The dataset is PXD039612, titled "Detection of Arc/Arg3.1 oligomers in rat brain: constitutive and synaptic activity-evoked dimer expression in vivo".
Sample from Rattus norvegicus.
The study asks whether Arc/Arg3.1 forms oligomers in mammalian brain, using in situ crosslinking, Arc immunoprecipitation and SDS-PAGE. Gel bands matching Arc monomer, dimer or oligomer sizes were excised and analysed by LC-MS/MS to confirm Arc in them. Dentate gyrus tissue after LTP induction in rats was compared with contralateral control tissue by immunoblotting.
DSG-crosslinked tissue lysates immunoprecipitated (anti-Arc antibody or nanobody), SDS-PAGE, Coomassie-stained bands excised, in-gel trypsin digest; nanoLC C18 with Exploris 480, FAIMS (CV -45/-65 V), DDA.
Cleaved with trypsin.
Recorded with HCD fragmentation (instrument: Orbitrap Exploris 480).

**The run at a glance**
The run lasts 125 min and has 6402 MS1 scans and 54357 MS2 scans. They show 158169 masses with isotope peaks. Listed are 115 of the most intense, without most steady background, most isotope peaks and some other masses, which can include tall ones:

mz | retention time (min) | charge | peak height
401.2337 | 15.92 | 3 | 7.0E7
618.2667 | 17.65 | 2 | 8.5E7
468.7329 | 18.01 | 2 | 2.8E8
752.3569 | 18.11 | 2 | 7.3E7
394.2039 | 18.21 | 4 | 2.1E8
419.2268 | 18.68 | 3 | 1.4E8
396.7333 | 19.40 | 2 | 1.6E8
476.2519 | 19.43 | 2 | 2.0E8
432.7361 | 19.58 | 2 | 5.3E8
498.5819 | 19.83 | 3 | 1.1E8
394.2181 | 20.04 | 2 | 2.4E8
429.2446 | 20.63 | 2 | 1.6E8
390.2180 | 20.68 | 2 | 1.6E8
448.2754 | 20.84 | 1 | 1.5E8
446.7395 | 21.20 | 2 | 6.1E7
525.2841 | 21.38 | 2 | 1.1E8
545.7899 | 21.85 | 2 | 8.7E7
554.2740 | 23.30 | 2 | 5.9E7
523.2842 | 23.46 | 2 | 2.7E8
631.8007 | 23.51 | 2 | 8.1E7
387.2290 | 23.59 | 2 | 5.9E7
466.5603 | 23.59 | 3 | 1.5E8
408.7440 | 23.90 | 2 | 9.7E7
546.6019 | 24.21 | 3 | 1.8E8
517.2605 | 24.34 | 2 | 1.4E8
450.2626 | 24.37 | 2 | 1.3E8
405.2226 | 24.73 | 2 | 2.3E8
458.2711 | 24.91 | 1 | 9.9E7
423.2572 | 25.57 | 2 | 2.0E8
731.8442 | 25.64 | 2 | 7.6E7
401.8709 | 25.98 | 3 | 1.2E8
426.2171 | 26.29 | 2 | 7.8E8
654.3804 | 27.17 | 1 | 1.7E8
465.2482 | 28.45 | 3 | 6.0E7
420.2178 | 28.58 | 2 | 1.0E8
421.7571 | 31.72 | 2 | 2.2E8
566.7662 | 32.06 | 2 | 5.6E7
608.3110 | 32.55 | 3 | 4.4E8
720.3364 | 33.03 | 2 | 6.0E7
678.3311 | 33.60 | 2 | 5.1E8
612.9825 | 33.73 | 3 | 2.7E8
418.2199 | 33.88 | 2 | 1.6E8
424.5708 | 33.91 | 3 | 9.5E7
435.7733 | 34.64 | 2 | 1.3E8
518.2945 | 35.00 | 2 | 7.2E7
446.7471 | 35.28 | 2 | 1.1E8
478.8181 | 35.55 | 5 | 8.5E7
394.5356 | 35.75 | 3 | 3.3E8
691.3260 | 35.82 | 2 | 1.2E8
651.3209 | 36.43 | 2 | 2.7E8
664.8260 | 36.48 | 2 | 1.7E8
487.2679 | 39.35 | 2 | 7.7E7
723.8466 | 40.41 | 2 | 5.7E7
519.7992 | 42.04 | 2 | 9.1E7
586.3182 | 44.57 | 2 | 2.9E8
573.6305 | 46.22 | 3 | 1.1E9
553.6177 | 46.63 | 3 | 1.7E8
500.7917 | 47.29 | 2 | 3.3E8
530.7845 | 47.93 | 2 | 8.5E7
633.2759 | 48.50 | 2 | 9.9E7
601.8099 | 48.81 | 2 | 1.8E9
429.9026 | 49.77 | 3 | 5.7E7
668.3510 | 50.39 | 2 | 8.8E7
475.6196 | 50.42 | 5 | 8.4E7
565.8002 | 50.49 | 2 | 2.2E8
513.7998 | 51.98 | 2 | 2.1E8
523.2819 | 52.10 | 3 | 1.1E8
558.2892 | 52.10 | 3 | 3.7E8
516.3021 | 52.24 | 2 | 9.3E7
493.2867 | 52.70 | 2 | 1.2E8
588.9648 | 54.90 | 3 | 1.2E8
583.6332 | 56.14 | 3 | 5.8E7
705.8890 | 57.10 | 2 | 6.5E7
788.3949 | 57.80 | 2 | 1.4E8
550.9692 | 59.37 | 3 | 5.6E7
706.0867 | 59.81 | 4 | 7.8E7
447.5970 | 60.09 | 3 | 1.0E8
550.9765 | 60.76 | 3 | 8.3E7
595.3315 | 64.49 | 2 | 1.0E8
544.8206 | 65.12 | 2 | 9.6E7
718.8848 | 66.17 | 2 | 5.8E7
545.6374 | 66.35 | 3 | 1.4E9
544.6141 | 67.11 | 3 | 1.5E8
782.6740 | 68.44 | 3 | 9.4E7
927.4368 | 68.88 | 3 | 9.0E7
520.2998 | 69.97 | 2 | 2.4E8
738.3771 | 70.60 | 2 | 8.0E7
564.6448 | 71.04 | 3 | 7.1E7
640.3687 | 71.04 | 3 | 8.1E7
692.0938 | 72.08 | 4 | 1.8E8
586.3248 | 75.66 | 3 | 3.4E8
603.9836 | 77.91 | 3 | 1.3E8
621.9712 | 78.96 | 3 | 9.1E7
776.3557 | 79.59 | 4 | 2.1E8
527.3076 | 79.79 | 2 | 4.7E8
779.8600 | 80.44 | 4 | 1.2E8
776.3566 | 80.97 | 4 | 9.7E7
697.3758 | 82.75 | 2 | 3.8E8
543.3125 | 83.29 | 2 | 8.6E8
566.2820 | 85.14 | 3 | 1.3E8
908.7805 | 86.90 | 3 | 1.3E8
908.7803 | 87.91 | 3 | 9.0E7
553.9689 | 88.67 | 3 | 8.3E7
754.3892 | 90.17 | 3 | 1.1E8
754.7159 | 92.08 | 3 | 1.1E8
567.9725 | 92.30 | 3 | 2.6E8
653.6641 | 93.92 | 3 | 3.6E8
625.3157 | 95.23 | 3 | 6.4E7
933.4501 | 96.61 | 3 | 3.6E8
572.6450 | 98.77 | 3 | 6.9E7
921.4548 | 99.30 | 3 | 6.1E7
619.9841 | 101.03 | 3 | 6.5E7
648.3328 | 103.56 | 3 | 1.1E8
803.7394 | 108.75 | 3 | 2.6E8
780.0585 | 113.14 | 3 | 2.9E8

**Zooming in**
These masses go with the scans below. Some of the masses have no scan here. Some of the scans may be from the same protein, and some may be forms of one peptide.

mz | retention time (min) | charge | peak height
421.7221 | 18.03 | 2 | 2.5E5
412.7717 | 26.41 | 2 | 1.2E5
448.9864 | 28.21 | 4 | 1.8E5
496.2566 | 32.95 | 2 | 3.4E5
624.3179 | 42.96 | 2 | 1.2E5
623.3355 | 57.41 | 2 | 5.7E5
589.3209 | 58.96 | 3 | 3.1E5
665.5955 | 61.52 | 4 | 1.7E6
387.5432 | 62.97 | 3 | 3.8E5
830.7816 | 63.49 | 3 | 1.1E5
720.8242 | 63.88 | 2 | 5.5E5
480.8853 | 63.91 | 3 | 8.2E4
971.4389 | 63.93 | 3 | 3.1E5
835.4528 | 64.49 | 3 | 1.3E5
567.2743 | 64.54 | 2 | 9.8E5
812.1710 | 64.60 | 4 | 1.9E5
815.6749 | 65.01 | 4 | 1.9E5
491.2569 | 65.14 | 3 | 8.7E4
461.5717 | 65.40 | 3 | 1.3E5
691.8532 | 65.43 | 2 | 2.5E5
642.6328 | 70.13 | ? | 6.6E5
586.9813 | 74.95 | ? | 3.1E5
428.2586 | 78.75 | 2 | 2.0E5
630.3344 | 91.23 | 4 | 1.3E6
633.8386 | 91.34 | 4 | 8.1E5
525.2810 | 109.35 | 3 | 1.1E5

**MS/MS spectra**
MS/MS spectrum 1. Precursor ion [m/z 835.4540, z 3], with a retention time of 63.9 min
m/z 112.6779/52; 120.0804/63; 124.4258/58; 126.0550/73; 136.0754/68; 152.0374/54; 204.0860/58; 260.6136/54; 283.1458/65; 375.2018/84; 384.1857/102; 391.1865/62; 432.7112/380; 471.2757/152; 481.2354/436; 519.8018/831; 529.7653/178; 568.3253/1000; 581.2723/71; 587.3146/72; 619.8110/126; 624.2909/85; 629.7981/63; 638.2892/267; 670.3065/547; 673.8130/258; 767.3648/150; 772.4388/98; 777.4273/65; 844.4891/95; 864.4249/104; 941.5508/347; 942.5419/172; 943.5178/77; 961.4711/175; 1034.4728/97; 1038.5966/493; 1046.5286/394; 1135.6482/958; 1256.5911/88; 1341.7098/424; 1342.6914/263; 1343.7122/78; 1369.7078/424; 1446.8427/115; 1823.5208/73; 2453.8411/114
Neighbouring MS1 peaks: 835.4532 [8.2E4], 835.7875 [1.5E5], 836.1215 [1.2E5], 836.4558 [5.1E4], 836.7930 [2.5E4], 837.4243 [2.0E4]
Top candidate: NR[+14.0157]PC[+57.0215]QPPPPPTLPPPSLATPLSR
ID confidence: 35%
Other possibilities: another sequence or form, probability 65%
Identified fragments: 844.4891 -> y8, 941.5508 -> y9, 471.2757 -> y9^2+, 1038.5966 -> y10, 519.8018 -> y10^2+, 1135.6482 -> y11, 568.3253 -> y11^2+, 1446.8427 -> y14, 772.4388 -> y15^2+, 670.3065 -> b5, 767.3648 -> b6, 384.1857 -> b6^2+, 864.4249 -> b7, 432.7112 -> b7^2+, 961.4711 -> b8, 481.2354 -> b8^2+, 529.7653 -> b9^2+, 1369.7078 -> b12, 619.8110 -> b11-H2O^2+, 1341.7098 -> a12

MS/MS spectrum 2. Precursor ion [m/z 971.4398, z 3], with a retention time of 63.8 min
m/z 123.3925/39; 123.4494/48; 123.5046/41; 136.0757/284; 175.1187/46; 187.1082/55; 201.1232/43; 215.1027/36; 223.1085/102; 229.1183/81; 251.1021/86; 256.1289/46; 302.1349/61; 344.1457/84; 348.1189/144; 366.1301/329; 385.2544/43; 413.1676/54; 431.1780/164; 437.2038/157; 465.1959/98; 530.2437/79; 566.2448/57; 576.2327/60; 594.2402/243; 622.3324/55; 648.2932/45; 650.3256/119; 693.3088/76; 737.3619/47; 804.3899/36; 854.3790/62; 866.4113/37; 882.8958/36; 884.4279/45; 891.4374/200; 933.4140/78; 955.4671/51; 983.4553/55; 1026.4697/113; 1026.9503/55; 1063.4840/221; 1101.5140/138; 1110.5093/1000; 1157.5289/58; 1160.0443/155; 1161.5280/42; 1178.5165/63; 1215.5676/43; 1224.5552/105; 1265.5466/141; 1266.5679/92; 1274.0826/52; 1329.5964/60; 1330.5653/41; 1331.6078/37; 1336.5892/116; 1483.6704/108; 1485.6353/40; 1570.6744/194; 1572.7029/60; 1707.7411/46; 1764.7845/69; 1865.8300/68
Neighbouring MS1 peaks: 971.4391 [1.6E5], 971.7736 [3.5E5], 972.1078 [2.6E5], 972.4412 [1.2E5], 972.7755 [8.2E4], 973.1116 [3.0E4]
Top candidate: YSDVEVPASVTGHSFASDGDSGTC[+71.0371]SPLR
ID confidence: 70%
Other possibilities: another sequence or form, probability 30%
Identified fragments: 175.1187 -> y1, 385.2544 -> y3, 804.3899 -> y7, 891.4374 -> y8, 1063.4840 -> y10, 1178.5165 -> y11, 1265.5466 -> y12, 1336.5892 -> y13, 1483.6704 -> y14, 1570.6744 -> y15, 1707.7411 -> y16, 854.3790 -> y16^2+, 1764.7845 -> y17, 882.8958 -> y17^2+, 1865.8300 -> y18, 933.4140 -> y18^2+, 1026.4697 -> y20^2+, 1110.5093 -> y22^2+, 1160.0443 -> y23^2+, 1224.5552 -> y24^2+, 1274.0826 -> y25^2+, 1331.6078 -> y26^2+, 251.1021 -> b2, 366.1301 -> b3, 465.1959 -> b4, 594.2402 -> b5, 693.3088 -> b6, 1101.5140 -> y22-H2O^2+, 1215.5676 -> y24-H2O^2+, 348.1189 -> b3-H2O, 576.2327 -> b5-H2O, 223.1085 -> a2, 437.2038 -> a4, 566.2448 -> a5, 187.1082 -> int SV, 201.1232 -> int VT, 215.1027 -> int DV, 229.1183 -> int VE, 256.1289 -> int PAS, 302.1349 -> int SDV, 344.1457 -> int DVE, 431.1780 -> int SDVE, 136.0757 -> imm. Y

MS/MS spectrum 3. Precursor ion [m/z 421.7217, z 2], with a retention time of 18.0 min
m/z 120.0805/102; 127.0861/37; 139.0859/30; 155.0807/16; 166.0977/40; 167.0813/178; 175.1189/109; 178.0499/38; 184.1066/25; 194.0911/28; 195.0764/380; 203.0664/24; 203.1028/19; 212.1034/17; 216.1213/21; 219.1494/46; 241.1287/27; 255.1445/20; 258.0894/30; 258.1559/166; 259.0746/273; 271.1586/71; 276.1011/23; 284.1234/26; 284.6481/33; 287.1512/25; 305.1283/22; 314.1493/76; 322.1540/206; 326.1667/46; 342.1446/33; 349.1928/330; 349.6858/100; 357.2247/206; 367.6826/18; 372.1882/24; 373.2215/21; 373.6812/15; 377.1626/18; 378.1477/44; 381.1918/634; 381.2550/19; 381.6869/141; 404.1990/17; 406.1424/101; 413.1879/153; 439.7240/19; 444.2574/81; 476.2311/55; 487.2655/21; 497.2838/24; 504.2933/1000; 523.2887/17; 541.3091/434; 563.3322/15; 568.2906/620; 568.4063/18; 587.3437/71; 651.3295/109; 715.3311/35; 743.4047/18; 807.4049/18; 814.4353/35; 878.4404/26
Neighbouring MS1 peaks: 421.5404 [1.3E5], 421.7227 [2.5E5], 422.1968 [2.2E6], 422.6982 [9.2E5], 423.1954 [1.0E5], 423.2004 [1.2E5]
Top candidate: DSVPATPR
ID confidence: 90%
Identified fragments: 175.1189 -> y1, 373.2215 -> y3, 444.2574 -> y4, 541.3091 -> y5, 271.1586 -> y5^2+, 203.0664 -> b2, 255.1445 -> y2-NH3, 284.1234 -> b3-H2O

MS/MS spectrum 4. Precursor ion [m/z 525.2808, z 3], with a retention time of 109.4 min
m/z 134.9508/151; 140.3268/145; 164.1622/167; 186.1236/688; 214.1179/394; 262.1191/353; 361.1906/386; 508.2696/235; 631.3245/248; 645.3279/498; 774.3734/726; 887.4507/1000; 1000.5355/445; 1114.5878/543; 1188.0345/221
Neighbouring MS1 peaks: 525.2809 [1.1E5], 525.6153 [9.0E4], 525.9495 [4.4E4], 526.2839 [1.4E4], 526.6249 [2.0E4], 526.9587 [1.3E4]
Top candidate: NVVFNIIEHFWR
ID confidence: 99%
Identified fragments: 508.2696 -> y3, 645.3279 -> y4, 774.3734 -> y5, 887.4507 -> y6, 1000.5355 -> y7, 1114.5878 -> y8, 631.3245 -> y9^2+, 214.1179 -> b2, 186.1236 -> a2, 262.1191 -> int FN, 361.1906 -> int VFN

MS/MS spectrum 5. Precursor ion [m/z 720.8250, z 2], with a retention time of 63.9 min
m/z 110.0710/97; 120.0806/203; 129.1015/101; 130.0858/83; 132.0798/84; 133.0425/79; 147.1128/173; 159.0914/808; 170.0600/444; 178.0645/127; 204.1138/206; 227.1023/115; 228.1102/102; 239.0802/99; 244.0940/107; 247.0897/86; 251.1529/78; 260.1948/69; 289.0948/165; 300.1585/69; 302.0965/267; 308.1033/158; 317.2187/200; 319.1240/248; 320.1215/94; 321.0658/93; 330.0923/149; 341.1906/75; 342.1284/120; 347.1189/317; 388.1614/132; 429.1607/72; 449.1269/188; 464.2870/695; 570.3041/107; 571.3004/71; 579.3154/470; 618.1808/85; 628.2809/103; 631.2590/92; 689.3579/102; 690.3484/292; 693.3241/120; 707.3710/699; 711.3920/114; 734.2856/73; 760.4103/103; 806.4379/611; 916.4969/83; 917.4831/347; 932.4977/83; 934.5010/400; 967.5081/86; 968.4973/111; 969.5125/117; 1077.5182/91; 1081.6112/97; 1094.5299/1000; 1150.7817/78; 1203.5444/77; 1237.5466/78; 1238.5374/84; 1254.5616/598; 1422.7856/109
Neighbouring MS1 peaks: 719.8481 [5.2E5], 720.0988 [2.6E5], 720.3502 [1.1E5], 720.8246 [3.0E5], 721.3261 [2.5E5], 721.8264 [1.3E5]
Top candidate: WC[+57.0215]C[+57.0215]QVQDFGLK
ID confidence: 99%
Identified fragments: 147.1128 -> y1, 260.1948 -> y2, 317.2187 -> y3, 464.2870 -> y4, 579.3154 -> y5, 707.3710 -> y6, 806.4379 -> y7, 934.5010 -> y8, 1094.5299 -> y9, 1254.5616 -> y10, 347.1189 -> b2, 129.1015 -> y1-H2O, 130.0858 -> y1-NH3, 689.3579 -> y6-H2O, 690.3484 -> y6-NH3, 916.4969 -> y8-H2O, 917.4831 -> y8-NH3, 1237.5466 -> y10-NH3, 618.1808 -> b4-NH3, 319.1240 -> a2, 244.0940 -> int QD, 289.0948 -> int C[+57.0215]Q, 320.1215 -> int DFG, 449.1269 -> int C[+57.0215]C[+57.0215]Q, 120.0806 -> imm. F, 133.0425 -> imm. C(cam), 159.0914 -> imm. W

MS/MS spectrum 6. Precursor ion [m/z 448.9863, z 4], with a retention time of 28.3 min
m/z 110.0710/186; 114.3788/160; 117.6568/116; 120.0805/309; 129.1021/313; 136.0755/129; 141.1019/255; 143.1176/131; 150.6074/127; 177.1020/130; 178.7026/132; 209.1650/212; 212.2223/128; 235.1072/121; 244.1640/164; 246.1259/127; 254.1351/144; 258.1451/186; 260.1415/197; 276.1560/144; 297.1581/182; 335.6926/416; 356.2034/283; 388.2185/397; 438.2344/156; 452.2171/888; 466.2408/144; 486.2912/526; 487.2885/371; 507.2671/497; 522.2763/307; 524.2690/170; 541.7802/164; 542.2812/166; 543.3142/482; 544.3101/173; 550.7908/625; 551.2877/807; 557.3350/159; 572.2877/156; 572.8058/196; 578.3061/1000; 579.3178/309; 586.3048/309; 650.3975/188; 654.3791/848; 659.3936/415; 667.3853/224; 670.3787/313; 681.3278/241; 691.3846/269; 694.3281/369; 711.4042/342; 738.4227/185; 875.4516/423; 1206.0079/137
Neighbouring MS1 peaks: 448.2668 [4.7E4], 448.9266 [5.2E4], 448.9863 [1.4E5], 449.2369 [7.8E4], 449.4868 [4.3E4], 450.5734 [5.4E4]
Top candidate: C[+71.0371]IVHIHTPAGAAVSAM[+15.9949]K
ID confidence: 35%
Other possibilities: another sequence or form, probability 65%
Identified fragments: 452.2171 -> y4, 551.2877 -> y5, 524.2690 -> b4, 875.4516 -> b7, 438.2344 -> b7^2+, 522.2763 -> b9^2+, 550.7908 -> b10^2+, 586.3048 -> b11^2+, 129.1021 -> y1-H2O, 388.2185 -> y4-CH4SO, 487.2885 -> y5-CH4SO, 541.7802 -> b10-H2O^2+, 260.1415 -> a2, 258.1451 -> int AVS, 297.1581 -> int PAGA, 110.0710 -> imm. H, 542.2812 -> b10-H2O^2+ M+1

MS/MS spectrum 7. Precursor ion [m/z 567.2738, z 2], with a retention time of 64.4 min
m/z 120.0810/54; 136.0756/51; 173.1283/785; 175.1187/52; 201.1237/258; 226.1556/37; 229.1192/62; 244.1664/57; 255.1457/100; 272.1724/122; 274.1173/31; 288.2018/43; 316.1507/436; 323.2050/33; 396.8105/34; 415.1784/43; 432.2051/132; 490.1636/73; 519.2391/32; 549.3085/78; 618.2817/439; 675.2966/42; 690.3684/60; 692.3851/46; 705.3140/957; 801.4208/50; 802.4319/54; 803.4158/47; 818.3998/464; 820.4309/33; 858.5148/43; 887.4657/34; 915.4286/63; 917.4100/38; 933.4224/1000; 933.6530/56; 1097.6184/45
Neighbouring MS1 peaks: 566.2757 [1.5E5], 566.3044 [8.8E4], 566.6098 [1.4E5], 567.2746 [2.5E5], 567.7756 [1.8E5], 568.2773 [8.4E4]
Top candidate: SLDLSWC[+57.0215]PR
ID confidence: 99%
Identified fragments: 175.1187 -> y1, 272.1724 -> y2, 432.2051 -> y3, 618.2817 -> y4, 705.3140 -> y5, 818.3998 -> y6, 933.4224 -> y7, 201.1237 -> b2, 316.1507 -> b3, 255.1457 -> y2-NH3, 415.1784 -> y3-NH3, 173.1283 -> a2, 229.1192 -> int LD, 274.1173 -> int SW

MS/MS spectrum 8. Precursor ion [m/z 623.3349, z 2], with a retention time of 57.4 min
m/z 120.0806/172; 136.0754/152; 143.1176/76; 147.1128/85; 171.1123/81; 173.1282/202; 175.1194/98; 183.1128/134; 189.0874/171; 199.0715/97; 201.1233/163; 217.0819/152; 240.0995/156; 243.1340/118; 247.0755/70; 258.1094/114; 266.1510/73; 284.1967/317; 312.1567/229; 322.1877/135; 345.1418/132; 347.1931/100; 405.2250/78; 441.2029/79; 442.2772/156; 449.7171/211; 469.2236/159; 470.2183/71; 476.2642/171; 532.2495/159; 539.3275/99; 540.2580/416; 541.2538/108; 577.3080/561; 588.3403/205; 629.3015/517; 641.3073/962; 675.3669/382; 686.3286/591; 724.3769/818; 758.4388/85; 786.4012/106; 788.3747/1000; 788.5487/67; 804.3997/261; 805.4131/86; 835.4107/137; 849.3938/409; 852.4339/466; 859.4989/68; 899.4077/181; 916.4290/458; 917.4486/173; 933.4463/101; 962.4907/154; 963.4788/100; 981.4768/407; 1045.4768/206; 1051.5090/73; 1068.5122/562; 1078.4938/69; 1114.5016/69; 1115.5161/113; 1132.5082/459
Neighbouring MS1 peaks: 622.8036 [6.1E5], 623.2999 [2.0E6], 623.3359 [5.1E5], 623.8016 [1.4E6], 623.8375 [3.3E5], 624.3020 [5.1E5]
Top candidate: GLLLYGPPGC[+57.0215]AK
ID confidence: 99%
Identified fragments: 147.1128 -> y1, 532.2495 -> y5, 629.3015 -> y6, 686.3286 -> y7, 849.3938 -> y8, 171.1123 -> b2, 284.1967 -> b3, 201.1233 -> y2-NH3, 143.1176 -> a2, 136.0754 -> imm. Y

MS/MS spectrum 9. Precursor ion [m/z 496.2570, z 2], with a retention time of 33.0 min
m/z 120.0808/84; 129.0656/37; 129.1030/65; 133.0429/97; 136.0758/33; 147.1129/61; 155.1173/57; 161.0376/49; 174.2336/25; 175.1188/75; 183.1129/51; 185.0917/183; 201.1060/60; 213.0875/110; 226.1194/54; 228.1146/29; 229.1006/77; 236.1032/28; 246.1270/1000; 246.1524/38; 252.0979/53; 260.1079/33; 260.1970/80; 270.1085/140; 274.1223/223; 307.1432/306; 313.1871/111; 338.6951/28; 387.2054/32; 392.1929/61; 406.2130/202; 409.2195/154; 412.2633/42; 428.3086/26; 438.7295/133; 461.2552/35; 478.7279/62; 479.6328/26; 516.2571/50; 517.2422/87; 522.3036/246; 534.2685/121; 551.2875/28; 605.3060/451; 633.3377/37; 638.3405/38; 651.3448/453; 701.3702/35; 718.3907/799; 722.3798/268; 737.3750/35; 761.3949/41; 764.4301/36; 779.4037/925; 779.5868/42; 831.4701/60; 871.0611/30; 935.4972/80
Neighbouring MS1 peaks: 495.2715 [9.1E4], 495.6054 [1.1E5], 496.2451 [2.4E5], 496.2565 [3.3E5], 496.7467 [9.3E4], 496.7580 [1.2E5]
Top candidate: C[+57.0215]ILAQVC[+57.0215]K
ID confidence: 99%
Identified fragments: 147.1129 -> y1, 307.1432 -> y2, 406.2130 -> y3, 534.2685 -> y4, 605.3060 -> y5, 718.3907 -> y6, 831.4701 -> y7, 274.1223 -> b2, 387.2054 -> b3, 129.1030 -> y1-H2O, 516.2571 -> y4-H2O, 517.2422 -> y4-NH3, 701.3702 -> y6-NH3, 133.0429 -> a1, 246.1270 -> a2, 260.1079 -> int VC[+57.0215], 313.1871 -> int LAQ
Probably co-isolated: DPGAELYAR, 2+, precursor 496.25. Ions: 175.1188 -> y1, 213.0875 -> b2, 270.1085 -> b3, 409.2195 -> y3, 522.3036 -> y4, 651.3448 -> y5, 722.3798 -> y6, 779.4037 -> y7

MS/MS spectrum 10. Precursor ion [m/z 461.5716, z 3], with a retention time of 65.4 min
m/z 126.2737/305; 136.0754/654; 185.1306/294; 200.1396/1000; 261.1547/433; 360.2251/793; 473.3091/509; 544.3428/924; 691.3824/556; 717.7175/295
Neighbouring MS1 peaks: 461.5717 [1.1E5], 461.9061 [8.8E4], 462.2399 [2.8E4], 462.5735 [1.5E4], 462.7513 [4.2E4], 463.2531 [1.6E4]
Top candidate: NLVDSYM[+15.9949]AIVNK
ID confidence: 90%
Identified fragments: 261.1547 -> y2, 360.2251 -> y3, 473.3091 -> y4, 544.3428 -> y5, 691.3824 -> y6, 200.1396 -> a2, 185.1306 -> int AI, 136.0754 -> imm. Y

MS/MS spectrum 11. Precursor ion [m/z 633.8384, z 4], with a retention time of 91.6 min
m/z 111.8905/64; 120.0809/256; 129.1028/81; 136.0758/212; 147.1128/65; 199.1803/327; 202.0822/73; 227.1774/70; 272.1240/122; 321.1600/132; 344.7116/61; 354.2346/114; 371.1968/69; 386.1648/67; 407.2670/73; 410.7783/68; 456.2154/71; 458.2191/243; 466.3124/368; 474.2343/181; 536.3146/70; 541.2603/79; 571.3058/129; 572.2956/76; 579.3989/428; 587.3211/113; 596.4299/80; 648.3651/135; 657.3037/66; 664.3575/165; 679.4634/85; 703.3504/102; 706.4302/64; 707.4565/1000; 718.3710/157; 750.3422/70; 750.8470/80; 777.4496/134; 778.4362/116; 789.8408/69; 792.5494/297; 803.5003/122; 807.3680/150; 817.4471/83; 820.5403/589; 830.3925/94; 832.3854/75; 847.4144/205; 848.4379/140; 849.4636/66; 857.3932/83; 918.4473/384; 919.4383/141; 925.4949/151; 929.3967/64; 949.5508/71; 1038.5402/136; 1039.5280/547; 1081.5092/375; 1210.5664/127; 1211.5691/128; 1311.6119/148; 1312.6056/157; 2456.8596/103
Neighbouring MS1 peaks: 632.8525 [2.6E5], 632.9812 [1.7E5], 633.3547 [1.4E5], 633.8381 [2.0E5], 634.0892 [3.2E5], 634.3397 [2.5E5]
Top candidate: RPLVLQLVNSTTEYAEFLHC[+71.0371]K
ID confidence: 90%
Identified fragments: 147.1128 -> y1, 321.1600 -> y2, 458.2191 -> y3, 571.3058 -> y4, 718.3710 -> y5, 847.4144 -> y6, 918.4473 -> y7, 1081.5092 -> y8, 541.2603 -> y8^2+, 1210.5664 -> y9, 1311.6119 -> y10, 750.3422 -> y12^2+, 807.3680 -> y13^2+, 466.3124 -> b4, 579.3989 -> b5, 707.4565 -> b6, 354.2346 -> b6^2+, 820.5403 -> b7, 410.7783 -> b7^2+, 129.1028 -> y1-H2O, 830.3925 -> y6-NH3, 679.4634 -> a6, 792.5494 -> a7, 202.0822 -> int NS, 120.0809 -> imm. F, 136.0758 -> imm. Y, 750.8470 -> y12^2+ M+1, 1211.5691 -> y9 M+1, 1312.6056 -> y10 M+1

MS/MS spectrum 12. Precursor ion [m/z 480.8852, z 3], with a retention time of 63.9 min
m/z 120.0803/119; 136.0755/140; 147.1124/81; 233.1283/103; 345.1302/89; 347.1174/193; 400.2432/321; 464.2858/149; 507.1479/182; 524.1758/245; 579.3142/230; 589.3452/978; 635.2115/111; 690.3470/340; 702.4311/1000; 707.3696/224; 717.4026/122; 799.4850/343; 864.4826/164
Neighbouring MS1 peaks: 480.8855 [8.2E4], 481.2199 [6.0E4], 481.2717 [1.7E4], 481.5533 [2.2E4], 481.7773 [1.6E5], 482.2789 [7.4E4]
Same neutral mass as scan 5, in a different charge state and at about the same time. Shared peaks include that scan's b2, y1, y4, y5 and y6.
Top candidate: WC[+57.0215]C[+57.0215]QVQDFGLK
ID confidence: 99%
Identified fragments: 147.1124 -> y1, 464.2858 -> y4, 579.3142 -> y5, 707.3696 -> y6, 347.1174 -> b2, 507.1479 -> b3, 635.2115 -> b4, 690.3470 -> y6-NH3, 120.0803 -> imm. F

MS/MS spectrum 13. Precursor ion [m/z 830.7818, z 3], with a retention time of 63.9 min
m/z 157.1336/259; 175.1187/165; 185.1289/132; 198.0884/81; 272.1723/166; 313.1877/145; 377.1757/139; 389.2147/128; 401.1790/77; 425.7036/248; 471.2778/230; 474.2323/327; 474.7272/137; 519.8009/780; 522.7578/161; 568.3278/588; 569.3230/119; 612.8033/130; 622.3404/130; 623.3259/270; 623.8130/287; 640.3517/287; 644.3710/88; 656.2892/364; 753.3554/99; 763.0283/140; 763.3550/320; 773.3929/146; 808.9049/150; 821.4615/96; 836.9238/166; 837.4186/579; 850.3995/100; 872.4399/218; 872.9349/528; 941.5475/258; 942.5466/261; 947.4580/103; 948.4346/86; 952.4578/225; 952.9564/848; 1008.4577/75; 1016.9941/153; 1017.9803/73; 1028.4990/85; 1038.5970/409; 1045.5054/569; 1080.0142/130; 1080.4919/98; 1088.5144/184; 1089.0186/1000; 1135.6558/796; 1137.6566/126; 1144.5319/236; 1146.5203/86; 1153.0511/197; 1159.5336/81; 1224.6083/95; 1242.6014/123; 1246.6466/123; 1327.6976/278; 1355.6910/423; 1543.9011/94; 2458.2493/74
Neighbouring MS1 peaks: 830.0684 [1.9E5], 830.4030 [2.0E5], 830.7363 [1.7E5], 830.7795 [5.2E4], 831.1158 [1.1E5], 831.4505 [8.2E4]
Top candidate: NRPC[+57.0215]QPPPPPTLPPPSLATPLSR
ID confidence: 99%
Identified fragments: 175.1187 -> y1, 644.3710 -> y6, 941.5475 -> y9, 471.2778 -> y9^2+, 1038.5970 -> y10, 519.8009 -> y10^2+, 1135.6558 -> y11, 568.3278 -> y11^2+, 1543.9011 -> y15, 656.2892 -> b5, 753.3554 -> b6, 377.1757 -> b6^2+, 850.3995 -> b7, 425.7036 -> b7^2+, 947.4580 -> b8, 474.2323 -> b8^2+, 522.7578 -> b9^2+, 1242.6014 -> b11, 1355.6910 -> b12, 1224.6083 -> b11-H2O, 612.8033 -> b11-H2O^2+, 1327.6976 -> a12, 942.5466 -> y9 M+1

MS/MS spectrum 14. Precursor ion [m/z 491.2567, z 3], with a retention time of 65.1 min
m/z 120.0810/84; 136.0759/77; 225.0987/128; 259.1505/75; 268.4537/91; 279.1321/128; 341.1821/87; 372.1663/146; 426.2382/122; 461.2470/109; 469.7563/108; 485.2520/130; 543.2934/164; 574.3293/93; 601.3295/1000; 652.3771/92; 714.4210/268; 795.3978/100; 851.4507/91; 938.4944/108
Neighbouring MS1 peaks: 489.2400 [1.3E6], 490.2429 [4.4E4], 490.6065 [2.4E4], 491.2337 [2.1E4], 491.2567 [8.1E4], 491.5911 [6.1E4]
Top candidate: ESGLFSHLPLESR
ID confidence: 90%
Identified fragments: 601.3295 -> y5, 714.4210 -> y6, 426.2382 -> y7^2+, 938.4944 -> y8, 469.7563 -> y8^2+, 543.2934 -> y9^2+, 461.2470 -> y8-NH3^2+, 485.2520 -> prec-H2O^3+, 225.0987 -> int SH, 372.1663 -> int FSH, 120.0810 -> imm. F

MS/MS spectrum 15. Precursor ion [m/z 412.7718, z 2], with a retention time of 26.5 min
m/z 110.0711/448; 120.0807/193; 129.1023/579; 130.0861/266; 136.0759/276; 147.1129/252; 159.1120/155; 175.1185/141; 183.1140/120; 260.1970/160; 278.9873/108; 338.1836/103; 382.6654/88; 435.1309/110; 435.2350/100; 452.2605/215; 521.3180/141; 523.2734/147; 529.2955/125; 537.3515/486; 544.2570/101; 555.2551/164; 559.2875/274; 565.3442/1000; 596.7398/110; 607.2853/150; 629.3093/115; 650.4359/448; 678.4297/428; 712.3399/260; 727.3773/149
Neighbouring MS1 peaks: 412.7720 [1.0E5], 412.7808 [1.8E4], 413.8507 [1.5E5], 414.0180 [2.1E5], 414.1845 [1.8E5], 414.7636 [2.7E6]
Top candidate: unidentified

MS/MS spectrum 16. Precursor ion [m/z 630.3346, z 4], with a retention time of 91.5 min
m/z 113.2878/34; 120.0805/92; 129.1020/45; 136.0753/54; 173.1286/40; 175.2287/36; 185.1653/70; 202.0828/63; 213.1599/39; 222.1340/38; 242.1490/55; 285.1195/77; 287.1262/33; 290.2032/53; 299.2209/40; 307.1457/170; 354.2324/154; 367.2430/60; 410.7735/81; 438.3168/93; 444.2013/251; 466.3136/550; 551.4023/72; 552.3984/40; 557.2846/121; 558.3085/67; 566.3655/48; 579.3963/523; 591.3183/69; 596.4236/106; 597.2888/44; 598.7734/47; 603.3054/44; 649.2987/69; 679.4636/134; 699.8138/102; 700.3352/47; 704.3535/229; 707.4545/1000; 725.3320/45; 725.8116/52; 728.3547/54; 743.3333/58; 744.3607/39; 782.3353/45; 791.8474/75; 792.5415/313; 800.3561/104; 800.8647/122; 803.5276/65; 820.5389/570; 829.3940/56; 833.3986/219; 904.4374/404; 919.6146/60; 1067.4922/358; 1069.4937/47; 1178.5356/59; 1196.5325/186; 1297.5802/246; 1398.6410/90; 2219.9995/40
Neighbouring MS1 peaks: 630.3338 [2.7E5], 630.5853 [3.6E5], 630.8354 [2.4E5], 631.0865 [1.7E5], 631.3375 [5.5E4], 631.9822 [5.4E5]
Against scan 11, this peptide measures about 14.02 Da lighter. Shared peaks include scan 11's b4, b5, b6, b6^2+, b7 and b7^2+. Moved by the same mass: scan 11's y2 to 307.1457, y3 to 444.2013, y4 to 557.2846, y5 to 704.3535, y6 to 833.3986.
Top candidate: RPLVLQLVNSTTEYAEFLHC[+57.0215]K
ID confidence: 99%
Identified fragments: 307.1457 -> y2, 444.2013 -> y3, 557.2846 -> y4, 704.3535 -> y5, 833.3986 -> y6, 904.4374 -> y7, 1067.4922 -> y8, 1196.5325 -> y9, 598.7734 -> y9^2+, 1297.5802 -> y10, 649.2987 -> y10^2+, 1398.6410 -> y11, 699.8138 -> y11^2+, 743.3333 -> y12^2+, 800.3561 -> y13^2+, 367.2430 -> b3, 466.3136 -> b4, 579.3963 -> b5, 290.2032 -> b5^2+, 707.4545 -> b6, 354.2324 -> b6^2+, 820.5389 -> b7, 410.7735 -> b7^2+, 919.6146 -> b8, 129.1020 -> y1-H2O, 1178.5356 -> y9-H2O, 791.8474 -> y13-NH3^2+, 803.5276 -> b7-NH3, 438.3168 -> a4, 551.4023 -> a5, 679.4636 -> a6, 792.5415 -> a7, 185.1653 -> int LV-CO, 202.0828 -> int NS, 213.1599 -> int LV, 242.1490 -> int LQ, 120.0805 -> imm. F, 136.0753 -> imm. Y, 800.8647 -> y13^2+ M+1

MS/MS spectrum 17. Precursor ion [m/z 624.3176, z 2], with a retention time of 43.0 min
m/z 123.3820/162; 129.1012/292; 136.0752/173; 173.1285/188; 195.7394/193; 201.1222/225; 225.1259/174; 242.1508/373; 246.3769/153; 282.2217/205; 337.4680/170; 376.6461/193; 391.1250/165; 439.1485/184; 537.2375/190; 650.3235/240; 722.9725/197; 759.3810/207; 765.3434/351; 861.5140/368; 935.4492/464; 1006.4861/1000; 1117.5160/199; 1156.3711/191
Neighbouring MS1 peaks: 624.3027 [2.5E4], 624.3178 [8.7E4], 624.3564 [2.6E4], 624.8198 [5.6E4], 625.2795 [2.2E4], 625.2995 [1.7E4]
Top candidate: LQAGIDLC[+57.0215]ETK
ID confidence: 99%
Identified fragments: 537.2375 -> y4, 650.3235 -> y5, 765.3434 -> y6, 935.4492 -> y8, 1006.4861 -> y9, 242.1508 -> b2, 129.1012 -> y1-H2O, 1117.5160 -> y10-NH3, 225.1259 -> b2-NH3

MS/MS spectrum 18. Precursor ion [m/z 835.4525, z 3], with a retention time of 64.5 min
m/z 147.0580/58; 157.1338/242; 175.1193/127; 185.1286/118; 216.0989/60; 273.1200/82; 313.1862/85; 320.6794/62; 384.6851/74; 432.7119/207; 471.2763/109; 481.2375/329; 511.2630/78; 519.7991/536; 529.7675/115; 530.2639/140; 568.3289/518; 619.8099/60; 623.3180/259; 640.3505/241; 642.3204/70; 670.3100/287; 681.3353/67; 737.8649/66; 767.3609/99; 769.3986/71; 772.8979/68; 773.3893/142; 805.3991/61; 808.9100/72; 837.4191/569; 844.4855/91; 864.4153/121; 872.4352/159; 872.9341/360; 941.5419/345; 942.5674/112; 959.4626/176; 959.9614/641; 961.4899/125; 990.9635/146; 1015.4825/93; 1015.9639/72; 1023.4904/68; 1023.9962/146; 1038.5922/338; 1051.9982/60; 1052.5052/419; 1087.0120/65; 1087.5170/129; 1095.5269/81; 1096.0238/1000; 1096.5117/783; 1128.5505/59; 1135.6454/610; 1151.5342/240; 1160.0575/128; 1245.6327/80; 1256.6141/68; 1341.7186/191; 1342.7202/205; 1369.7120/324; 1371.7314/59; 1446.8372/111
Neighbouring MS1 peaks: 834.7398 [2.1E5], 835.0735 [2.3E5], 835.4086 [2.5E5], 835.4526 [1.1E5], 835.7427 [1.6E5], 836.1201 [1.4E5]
Compared with scan 13, the neutral mass is about 14.01 Da heavier. Shared peaks include scan 13's y1, y9, y9^2+, y10, y10^2+, y11 and y11^2+. Shifted by that mass, divided by the ion's charge: scan 13's b5 to 670.3100, b6 to 767.3609, b7 to 864.4153, b7^2+ to 432.7119, b8^2+ to 481.2375.
Top candidate: NRPC[+71.0371]QPPPPPTLPPPSLATPLSR
ID confidence: 70%
Other possibilities: another sequence or form, probability 30%
Identified fragments: 175.1193 -> y1, 844.4855 -> y8, 941.5419 -> y9, 471.2763 -> y9^2+, 1038.5922 -> y10, 519.7991 -> y10^2+, 1135.6454 -> y11, 568.3289 -> y11^2+, 1446.8372 -> y14, 670.3100 -> b5, 767.3609 -> b6, 864.4153 -> b7, 432.7119 -> b7^2+, 481.2375 -> b8^2+, 529.7675 -> b9^2+, 1256.6141 -> b11, 1369.7120 -> b12, 619.8099 -> b11-H2O^2+, 1341.7186 -> a12, 1342.7202 -> a12 M+1

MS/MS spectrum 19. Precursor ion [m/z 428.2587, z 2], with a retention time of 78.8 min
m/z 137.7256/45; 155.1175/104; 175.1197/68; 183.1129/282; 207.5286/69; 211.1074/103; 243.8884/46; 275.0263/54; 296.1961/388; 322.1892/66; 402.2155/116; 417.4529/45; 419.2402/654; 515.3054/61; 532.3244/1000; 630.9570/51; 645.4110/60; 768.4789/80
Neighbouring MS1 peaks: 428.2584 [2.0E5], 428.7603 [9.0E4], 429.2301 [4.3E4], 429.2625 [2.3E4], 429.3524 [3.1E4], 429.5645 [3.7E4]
Top candidate: [-17.0265]-QVLLPFR
ID confidence: 99%
Identified fragments: 175.1197 -> y1, 322.1892 -> y2, 419.2402 -> y3, 532.3244 -> y4, 645.4110 -> y5, 211.1074 -> b2, 402.2155 -> y3-NH3, 515.3054 -> y4-NH3, 183.1129 -> a2, 296.1961 -> a3

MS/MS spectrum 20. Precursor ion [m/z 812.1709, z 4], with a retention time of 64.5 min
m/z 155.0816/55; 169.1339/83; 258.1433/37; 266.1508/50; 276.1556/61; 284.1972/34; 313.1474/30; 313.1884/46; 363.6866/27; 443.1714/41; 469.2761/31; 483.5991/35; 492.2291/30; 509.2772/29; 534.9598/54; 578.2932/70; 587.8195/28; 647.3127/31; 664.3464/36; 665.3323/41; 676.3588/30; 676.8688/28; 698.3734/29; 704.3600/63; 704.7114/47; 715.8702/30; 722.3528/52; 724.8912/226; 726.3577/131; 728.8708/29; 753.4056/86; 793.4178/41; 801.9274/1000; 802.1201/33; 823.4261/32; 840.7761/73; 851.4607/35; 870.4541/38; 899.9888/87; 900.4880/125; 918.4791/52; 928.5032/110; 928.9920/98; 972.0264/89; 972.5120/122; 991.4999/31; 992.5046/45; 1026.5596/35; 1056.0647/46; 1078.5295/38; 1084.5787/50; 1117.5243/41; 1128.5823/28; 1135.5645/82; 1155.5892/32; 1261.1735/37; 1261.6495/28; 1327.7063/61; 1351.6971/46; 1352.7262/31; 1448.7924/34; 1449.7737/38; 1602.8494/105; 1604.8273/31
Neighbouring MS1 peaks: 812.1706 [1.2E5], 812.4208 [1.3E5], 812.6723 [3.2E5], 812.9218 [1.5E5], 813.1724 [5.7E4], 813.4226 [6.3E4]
Top candidate: VALAGGPC[+57.0215]PPASGPASGPVPGPPVERPPLATDEK
ID confidence: 99%
Identified fragments: 276.1556 -> y2, 492.2291 -> y4, 676.3588 -> y6, 870.4541 -> y8, 1026.5596 -> y9, 1155.5892 -> y10, 578.2932 -> y10^2+, 1351.6971 -> y12, 1448.7924 -> y13, 724.8912 -> y13^2+, 483.5991 -> y13^3+, 753.4056 -> y14^2+, 1602.8494 -> y15, 801.9274 -> y15^2+, 534.9598 -> y15^3+, 851.4607 -> y16^2+, 899.9888 -> y17^2+, 928.5032 -> y18^2+, 972.0264 -> y19^2+, 1056.0647 -> y21^2+, 1084.5787 -> y22^2+, 840.7761 -> y26^3+, 284.1972 -> b3, 469.2761 -> b6, 726.3577 -> b8, 823.4261 -> b9, 991.4999 -> b11, 1078.5295 -> b12, 1135.5645 -> b13, 258.1433 -> y2-H2O, 793.4178 -> y15-NH3^2+, 1117.5243 -> b13-H2O, 155.0816 -> int GP, 266.1508 -> int PPA, 313.1884 -> int ALAG, 900.4880 -> y17^2+ M+1

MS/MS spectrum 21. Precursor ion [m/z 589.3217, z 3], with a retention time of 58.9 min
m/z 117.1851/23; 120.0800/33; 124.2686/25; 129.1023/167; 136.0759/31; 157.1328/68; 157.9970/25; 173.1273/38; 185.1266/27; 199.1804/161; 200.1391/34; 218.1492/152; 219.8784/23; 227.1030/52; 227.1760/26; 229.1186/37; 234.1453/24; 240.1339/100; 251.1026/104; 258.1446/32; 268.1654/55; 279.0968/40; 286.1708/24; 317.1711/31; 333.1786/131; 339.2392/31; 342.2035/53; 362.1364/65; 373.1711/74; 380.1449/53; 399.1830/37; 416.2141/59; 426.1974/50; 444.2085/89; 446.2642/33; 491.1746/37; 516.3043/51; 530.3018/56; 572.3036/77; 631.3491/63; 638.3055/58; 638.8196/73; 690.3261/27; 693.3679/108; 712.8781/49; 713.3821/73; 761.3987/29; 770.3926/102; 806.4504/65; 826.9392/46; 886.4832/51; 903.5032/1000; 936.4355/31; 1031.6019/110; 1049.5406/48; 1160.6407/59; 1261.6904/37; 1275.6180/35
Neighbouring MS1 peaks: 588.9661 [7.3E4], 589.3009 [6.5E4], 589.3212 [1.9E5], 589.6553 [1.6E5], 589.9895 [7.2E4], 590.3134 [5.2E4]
Top candidate: LLDYTEKPLYQNLR
ID confidence: 99%
Identified fragments: 530.3018 -> y4, 693.3679 -> y5, 806.4504 -> y6, 903.5032 -> y7, 1031.6019 -> y8, 516.3043 -> y8^2+, 1160.6407 -> y9, 1261.6904 -> y10, 631.3491 -> y10^2+, 712.8781 -> y11^2+, 770.3926 -> y12^2+, 826.9392 -> y13^2+, 227.1760 -> b2, 342.2035 -> b3, 886.4832 -> y7-NH3, 572.3036 -> y9-NH3^2+, 761.3987 -> y12-H2O^2+, 199.1804 -> a2, 229.1186 -> int LD, 240.1339 -> int EK-H2O, 251.1026 -> int DY-CO, 258.1446 -> int EK, 279.0968 -> int DY, 339.2392 -> int KPL, 362.1364 -> int DYT-H2O, 380.1449 -> int DYT, 136.0759 -> imm. Y, 713.3821 -> y11^2+ M+1

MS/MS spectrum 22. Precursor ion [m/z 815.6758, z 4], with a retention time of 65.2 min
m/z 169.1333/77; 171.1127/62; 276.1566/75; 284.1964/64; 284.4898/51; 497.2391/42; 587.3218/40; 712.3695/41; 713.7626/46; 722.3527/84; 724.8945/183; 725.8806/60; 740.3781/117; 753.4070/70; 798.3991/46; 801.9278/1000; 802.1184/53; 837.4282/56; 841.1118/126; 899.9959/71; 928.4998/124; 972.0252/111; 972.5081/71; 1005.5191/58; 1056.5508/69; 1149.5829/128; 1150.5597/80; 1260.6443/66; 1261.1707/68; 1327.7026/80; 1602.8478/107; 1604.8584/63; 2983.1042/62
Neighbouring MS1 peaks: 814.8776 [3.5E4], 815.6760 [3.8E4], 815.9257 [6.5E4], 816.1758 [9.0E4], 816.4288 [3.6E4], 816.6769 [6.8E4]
Top candidate: VALAGGPC[+71.0371]PPASGPASGPVPGPPVERPPLATDEK
ID confidence: 35%
Other possibilities: another sequence or form, probability 65%
Identified fragments: 276.1566 -> y2, 724.8945 -> y13^2+, 753.4070 -> y14^2+, 1602.8478 -> y15, 801.9278 -> y15^2+, 899.9959 -> y17^2+, 928.4998 -> y18^2+, 972.0252 -> y19^2+, 1260.6443 -> y26^2+, 171.1127 -> b2, 284.1964 -> b3, 740.3781 -> b8, 837.4282 -> b9, 1005.5191 -> b11, 1149.5829 -> b13

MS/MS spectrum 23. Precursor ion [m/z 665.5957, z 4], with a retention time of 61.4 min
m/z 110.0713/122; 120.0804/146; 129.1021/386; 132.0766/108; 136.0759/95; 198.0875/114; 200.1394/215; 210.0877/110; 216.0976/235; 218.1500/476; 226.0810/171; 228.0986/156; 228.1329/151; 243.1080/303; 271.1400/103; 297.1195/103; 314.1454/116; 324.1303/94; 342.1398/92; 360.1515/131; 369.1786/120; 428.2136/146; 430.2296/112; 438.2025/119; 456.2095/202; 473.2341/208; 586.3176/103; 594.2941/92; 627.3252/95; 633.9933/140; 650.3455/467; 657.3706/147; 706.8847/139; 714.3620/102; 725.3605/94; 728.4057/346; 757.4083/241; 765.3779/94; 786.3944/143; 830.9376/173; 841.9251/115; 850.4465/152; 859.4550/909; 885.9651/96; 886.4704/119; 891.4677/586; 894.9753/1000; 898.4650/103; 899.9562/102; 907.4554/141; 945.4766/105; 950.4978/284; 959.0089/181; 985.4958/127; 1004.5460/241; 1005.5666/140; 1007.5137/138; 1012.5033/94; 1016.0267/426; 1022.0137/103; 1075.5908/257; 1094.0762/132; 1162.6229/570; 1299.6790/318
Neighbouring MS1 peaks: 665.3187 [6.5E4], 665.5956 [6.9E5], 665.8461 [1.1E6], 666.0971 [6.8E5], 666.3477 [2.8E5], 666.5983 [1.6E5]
Top candidate: GSTNLGVNQAGFTLHSAIYAARPDAK
ID confidence: 99%
Identified fragments: 218.1500 -> y2, 430.2296 -> y4, 657.3706 -> y6, 728.4057 -> y7, 891.4677 -> y8, 1004.5460 -> y9, 1075.5908 -> y10, 1162.6229 -> y11, 1299.6790 -> y12, 650.3455 -> y12^2+, 706.8847 -> y13^2+, 757.4083 -> y14^2+, 830.9376 -> y15^2+, 859.4550 -> y16^2+, 894.9753 -> y17^2+, 959.0089 -> y18^2+, 1016.0267 -> y19^2+, 1094.0762 -> y21^2+, 360.1515 -> b4, 473.2341 -> b5, 129.1021 -> y1-H2O, 200.1394 -> y2-H2O, 850.4465 -> y16-H2O^2+, 885.9651 -> y17-H2O^2+, 886.4704 -> y17-NH3^2+, 950.4978 -> y18-NH3^2+, 1007.5137 -> y19-NH3^2+, 228.0986 -> b3-H2O, 342.1398 -> b4-H2O, 456.2095 -> b5-NH3, 725.3605 -> b8-H2O, 198.0875 -> int TN-H2O, 216.0976 -> int TN, 228.1329 -> int NL, 243.1080 -> int NQ, 271.1400 -> int GVN, 314.1454 -> int NQA, 110.0713 -> imm. H, 120.0804 -> imm. F, 136.0759 -> imm. Y

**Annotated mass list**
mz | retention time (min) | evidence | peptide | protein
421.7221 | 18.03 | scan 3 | DSVPATPR | Asrgl1
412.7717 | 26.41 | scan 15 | no label | -
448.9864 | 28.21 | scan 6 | C[+71.0371]IVHIHTPAGAAVSAM[+15.9949]K (only a guess) | Add1, if the peptide is right
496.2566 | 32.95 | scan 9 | C[+57.0215]ILAQVC[+57.0215]K | Fbxl16
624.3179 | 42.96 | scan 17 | LQAGIDLC[+57.0215]ETK | Asrgl1
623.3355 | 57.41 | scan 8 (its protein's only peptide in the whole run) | GLLLYGPPGC[+57.0215]AK | Afg2b (rests on one peptide)
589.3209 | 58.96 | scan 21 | LLDYTEKPLYQNLR | Vrk1
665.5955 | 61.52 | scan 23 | GSTNLGVNQAGFTLHSAIYAARPDAK | Add1
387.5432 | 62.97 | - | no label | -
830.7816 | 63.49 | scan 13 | NRPC[+57.0215]QPPPPPTLPPPSLATPLSR | Fbxl16
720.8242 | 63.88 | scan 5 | WC[+57.0215]C[+57.0215]QVQDFGLK | Fbxl16
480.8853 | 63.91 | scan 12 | WC[+57.0215]C[+57.0215]QVQDFGLK | Fbxl16
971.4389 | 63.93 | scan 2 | YSDVEVPASVTGHSFASDGDSGTC[+71.0371]SPLR (uncertain) | Add1, if the peptide is right
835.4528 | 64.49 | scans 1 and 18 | NRPC[+71.0371]QPPPPPTLPPPSLATPLSR (uncertain) | Fbxl16, if the peptide is right
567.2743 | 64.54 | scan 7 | SLDLSWC[+57.0215]PR | Fbxl16
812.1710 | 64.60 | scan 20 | VALAGGPC[+57.0215]PPASGPASGPVPGPPVERPPLATDEK | Fbxl16
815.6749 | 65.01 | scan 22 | VALAGGPC[+71.0371]PPASGPASGPVPGPPVERPPLATDEK (only a guess) | Fbxl16, if the peptide is right
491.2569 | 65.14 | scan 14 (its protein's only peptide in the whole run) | ESGLFSHLPLESR | Pde7a (rests on one peptide)
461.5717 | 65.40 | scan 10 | NLVDSYM[+15.9949]AIVNK | Dnm1
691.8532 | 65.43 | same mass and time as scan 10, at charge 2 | NLVDSYM[+15.9949]AIVNK | Dnm1
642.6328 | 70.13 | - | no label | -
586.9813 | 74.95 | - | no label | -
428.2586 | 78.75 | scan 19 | [-17.0265]-QVLLPFR | Ogdhl
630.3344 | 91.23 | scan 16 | RPLVLQLVNSTTEYAEFLHC[+57.0215]K | Dnm1
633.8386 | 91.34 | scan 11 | RPLVLQLVNSTTEYAEFLHC[+71.0371]K | Dnm1
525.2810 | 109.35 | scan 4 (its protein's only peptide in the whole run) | NVVFNIIEHFWR | Snap47 (rests on one peptide)

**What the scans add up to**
- Scans 3 and 17: 2 peptides of Isoaspartyl peptidase/L-asparaginase (Asrgl1, Q8VI04). These scans cover residues 12-19 and 316-326 of its 333 residues.
- Scans 5, 7, 9, 12, 13 and 20: 5 peptides of F-box/LRR-repeat protein 16 (Fbxl16, Q5MJ12). These scans cover residues 44-100, 115-122, 350-358 and 406-416 of its 479 residues. Scans 1, 18 and 22 may belong here too.
- Scans 10, 11 and 16: 2 peptides of Dynamin-1 (Dnm1, P21575). These scans cover residues 67-87 and 664-675 of its 864 residues.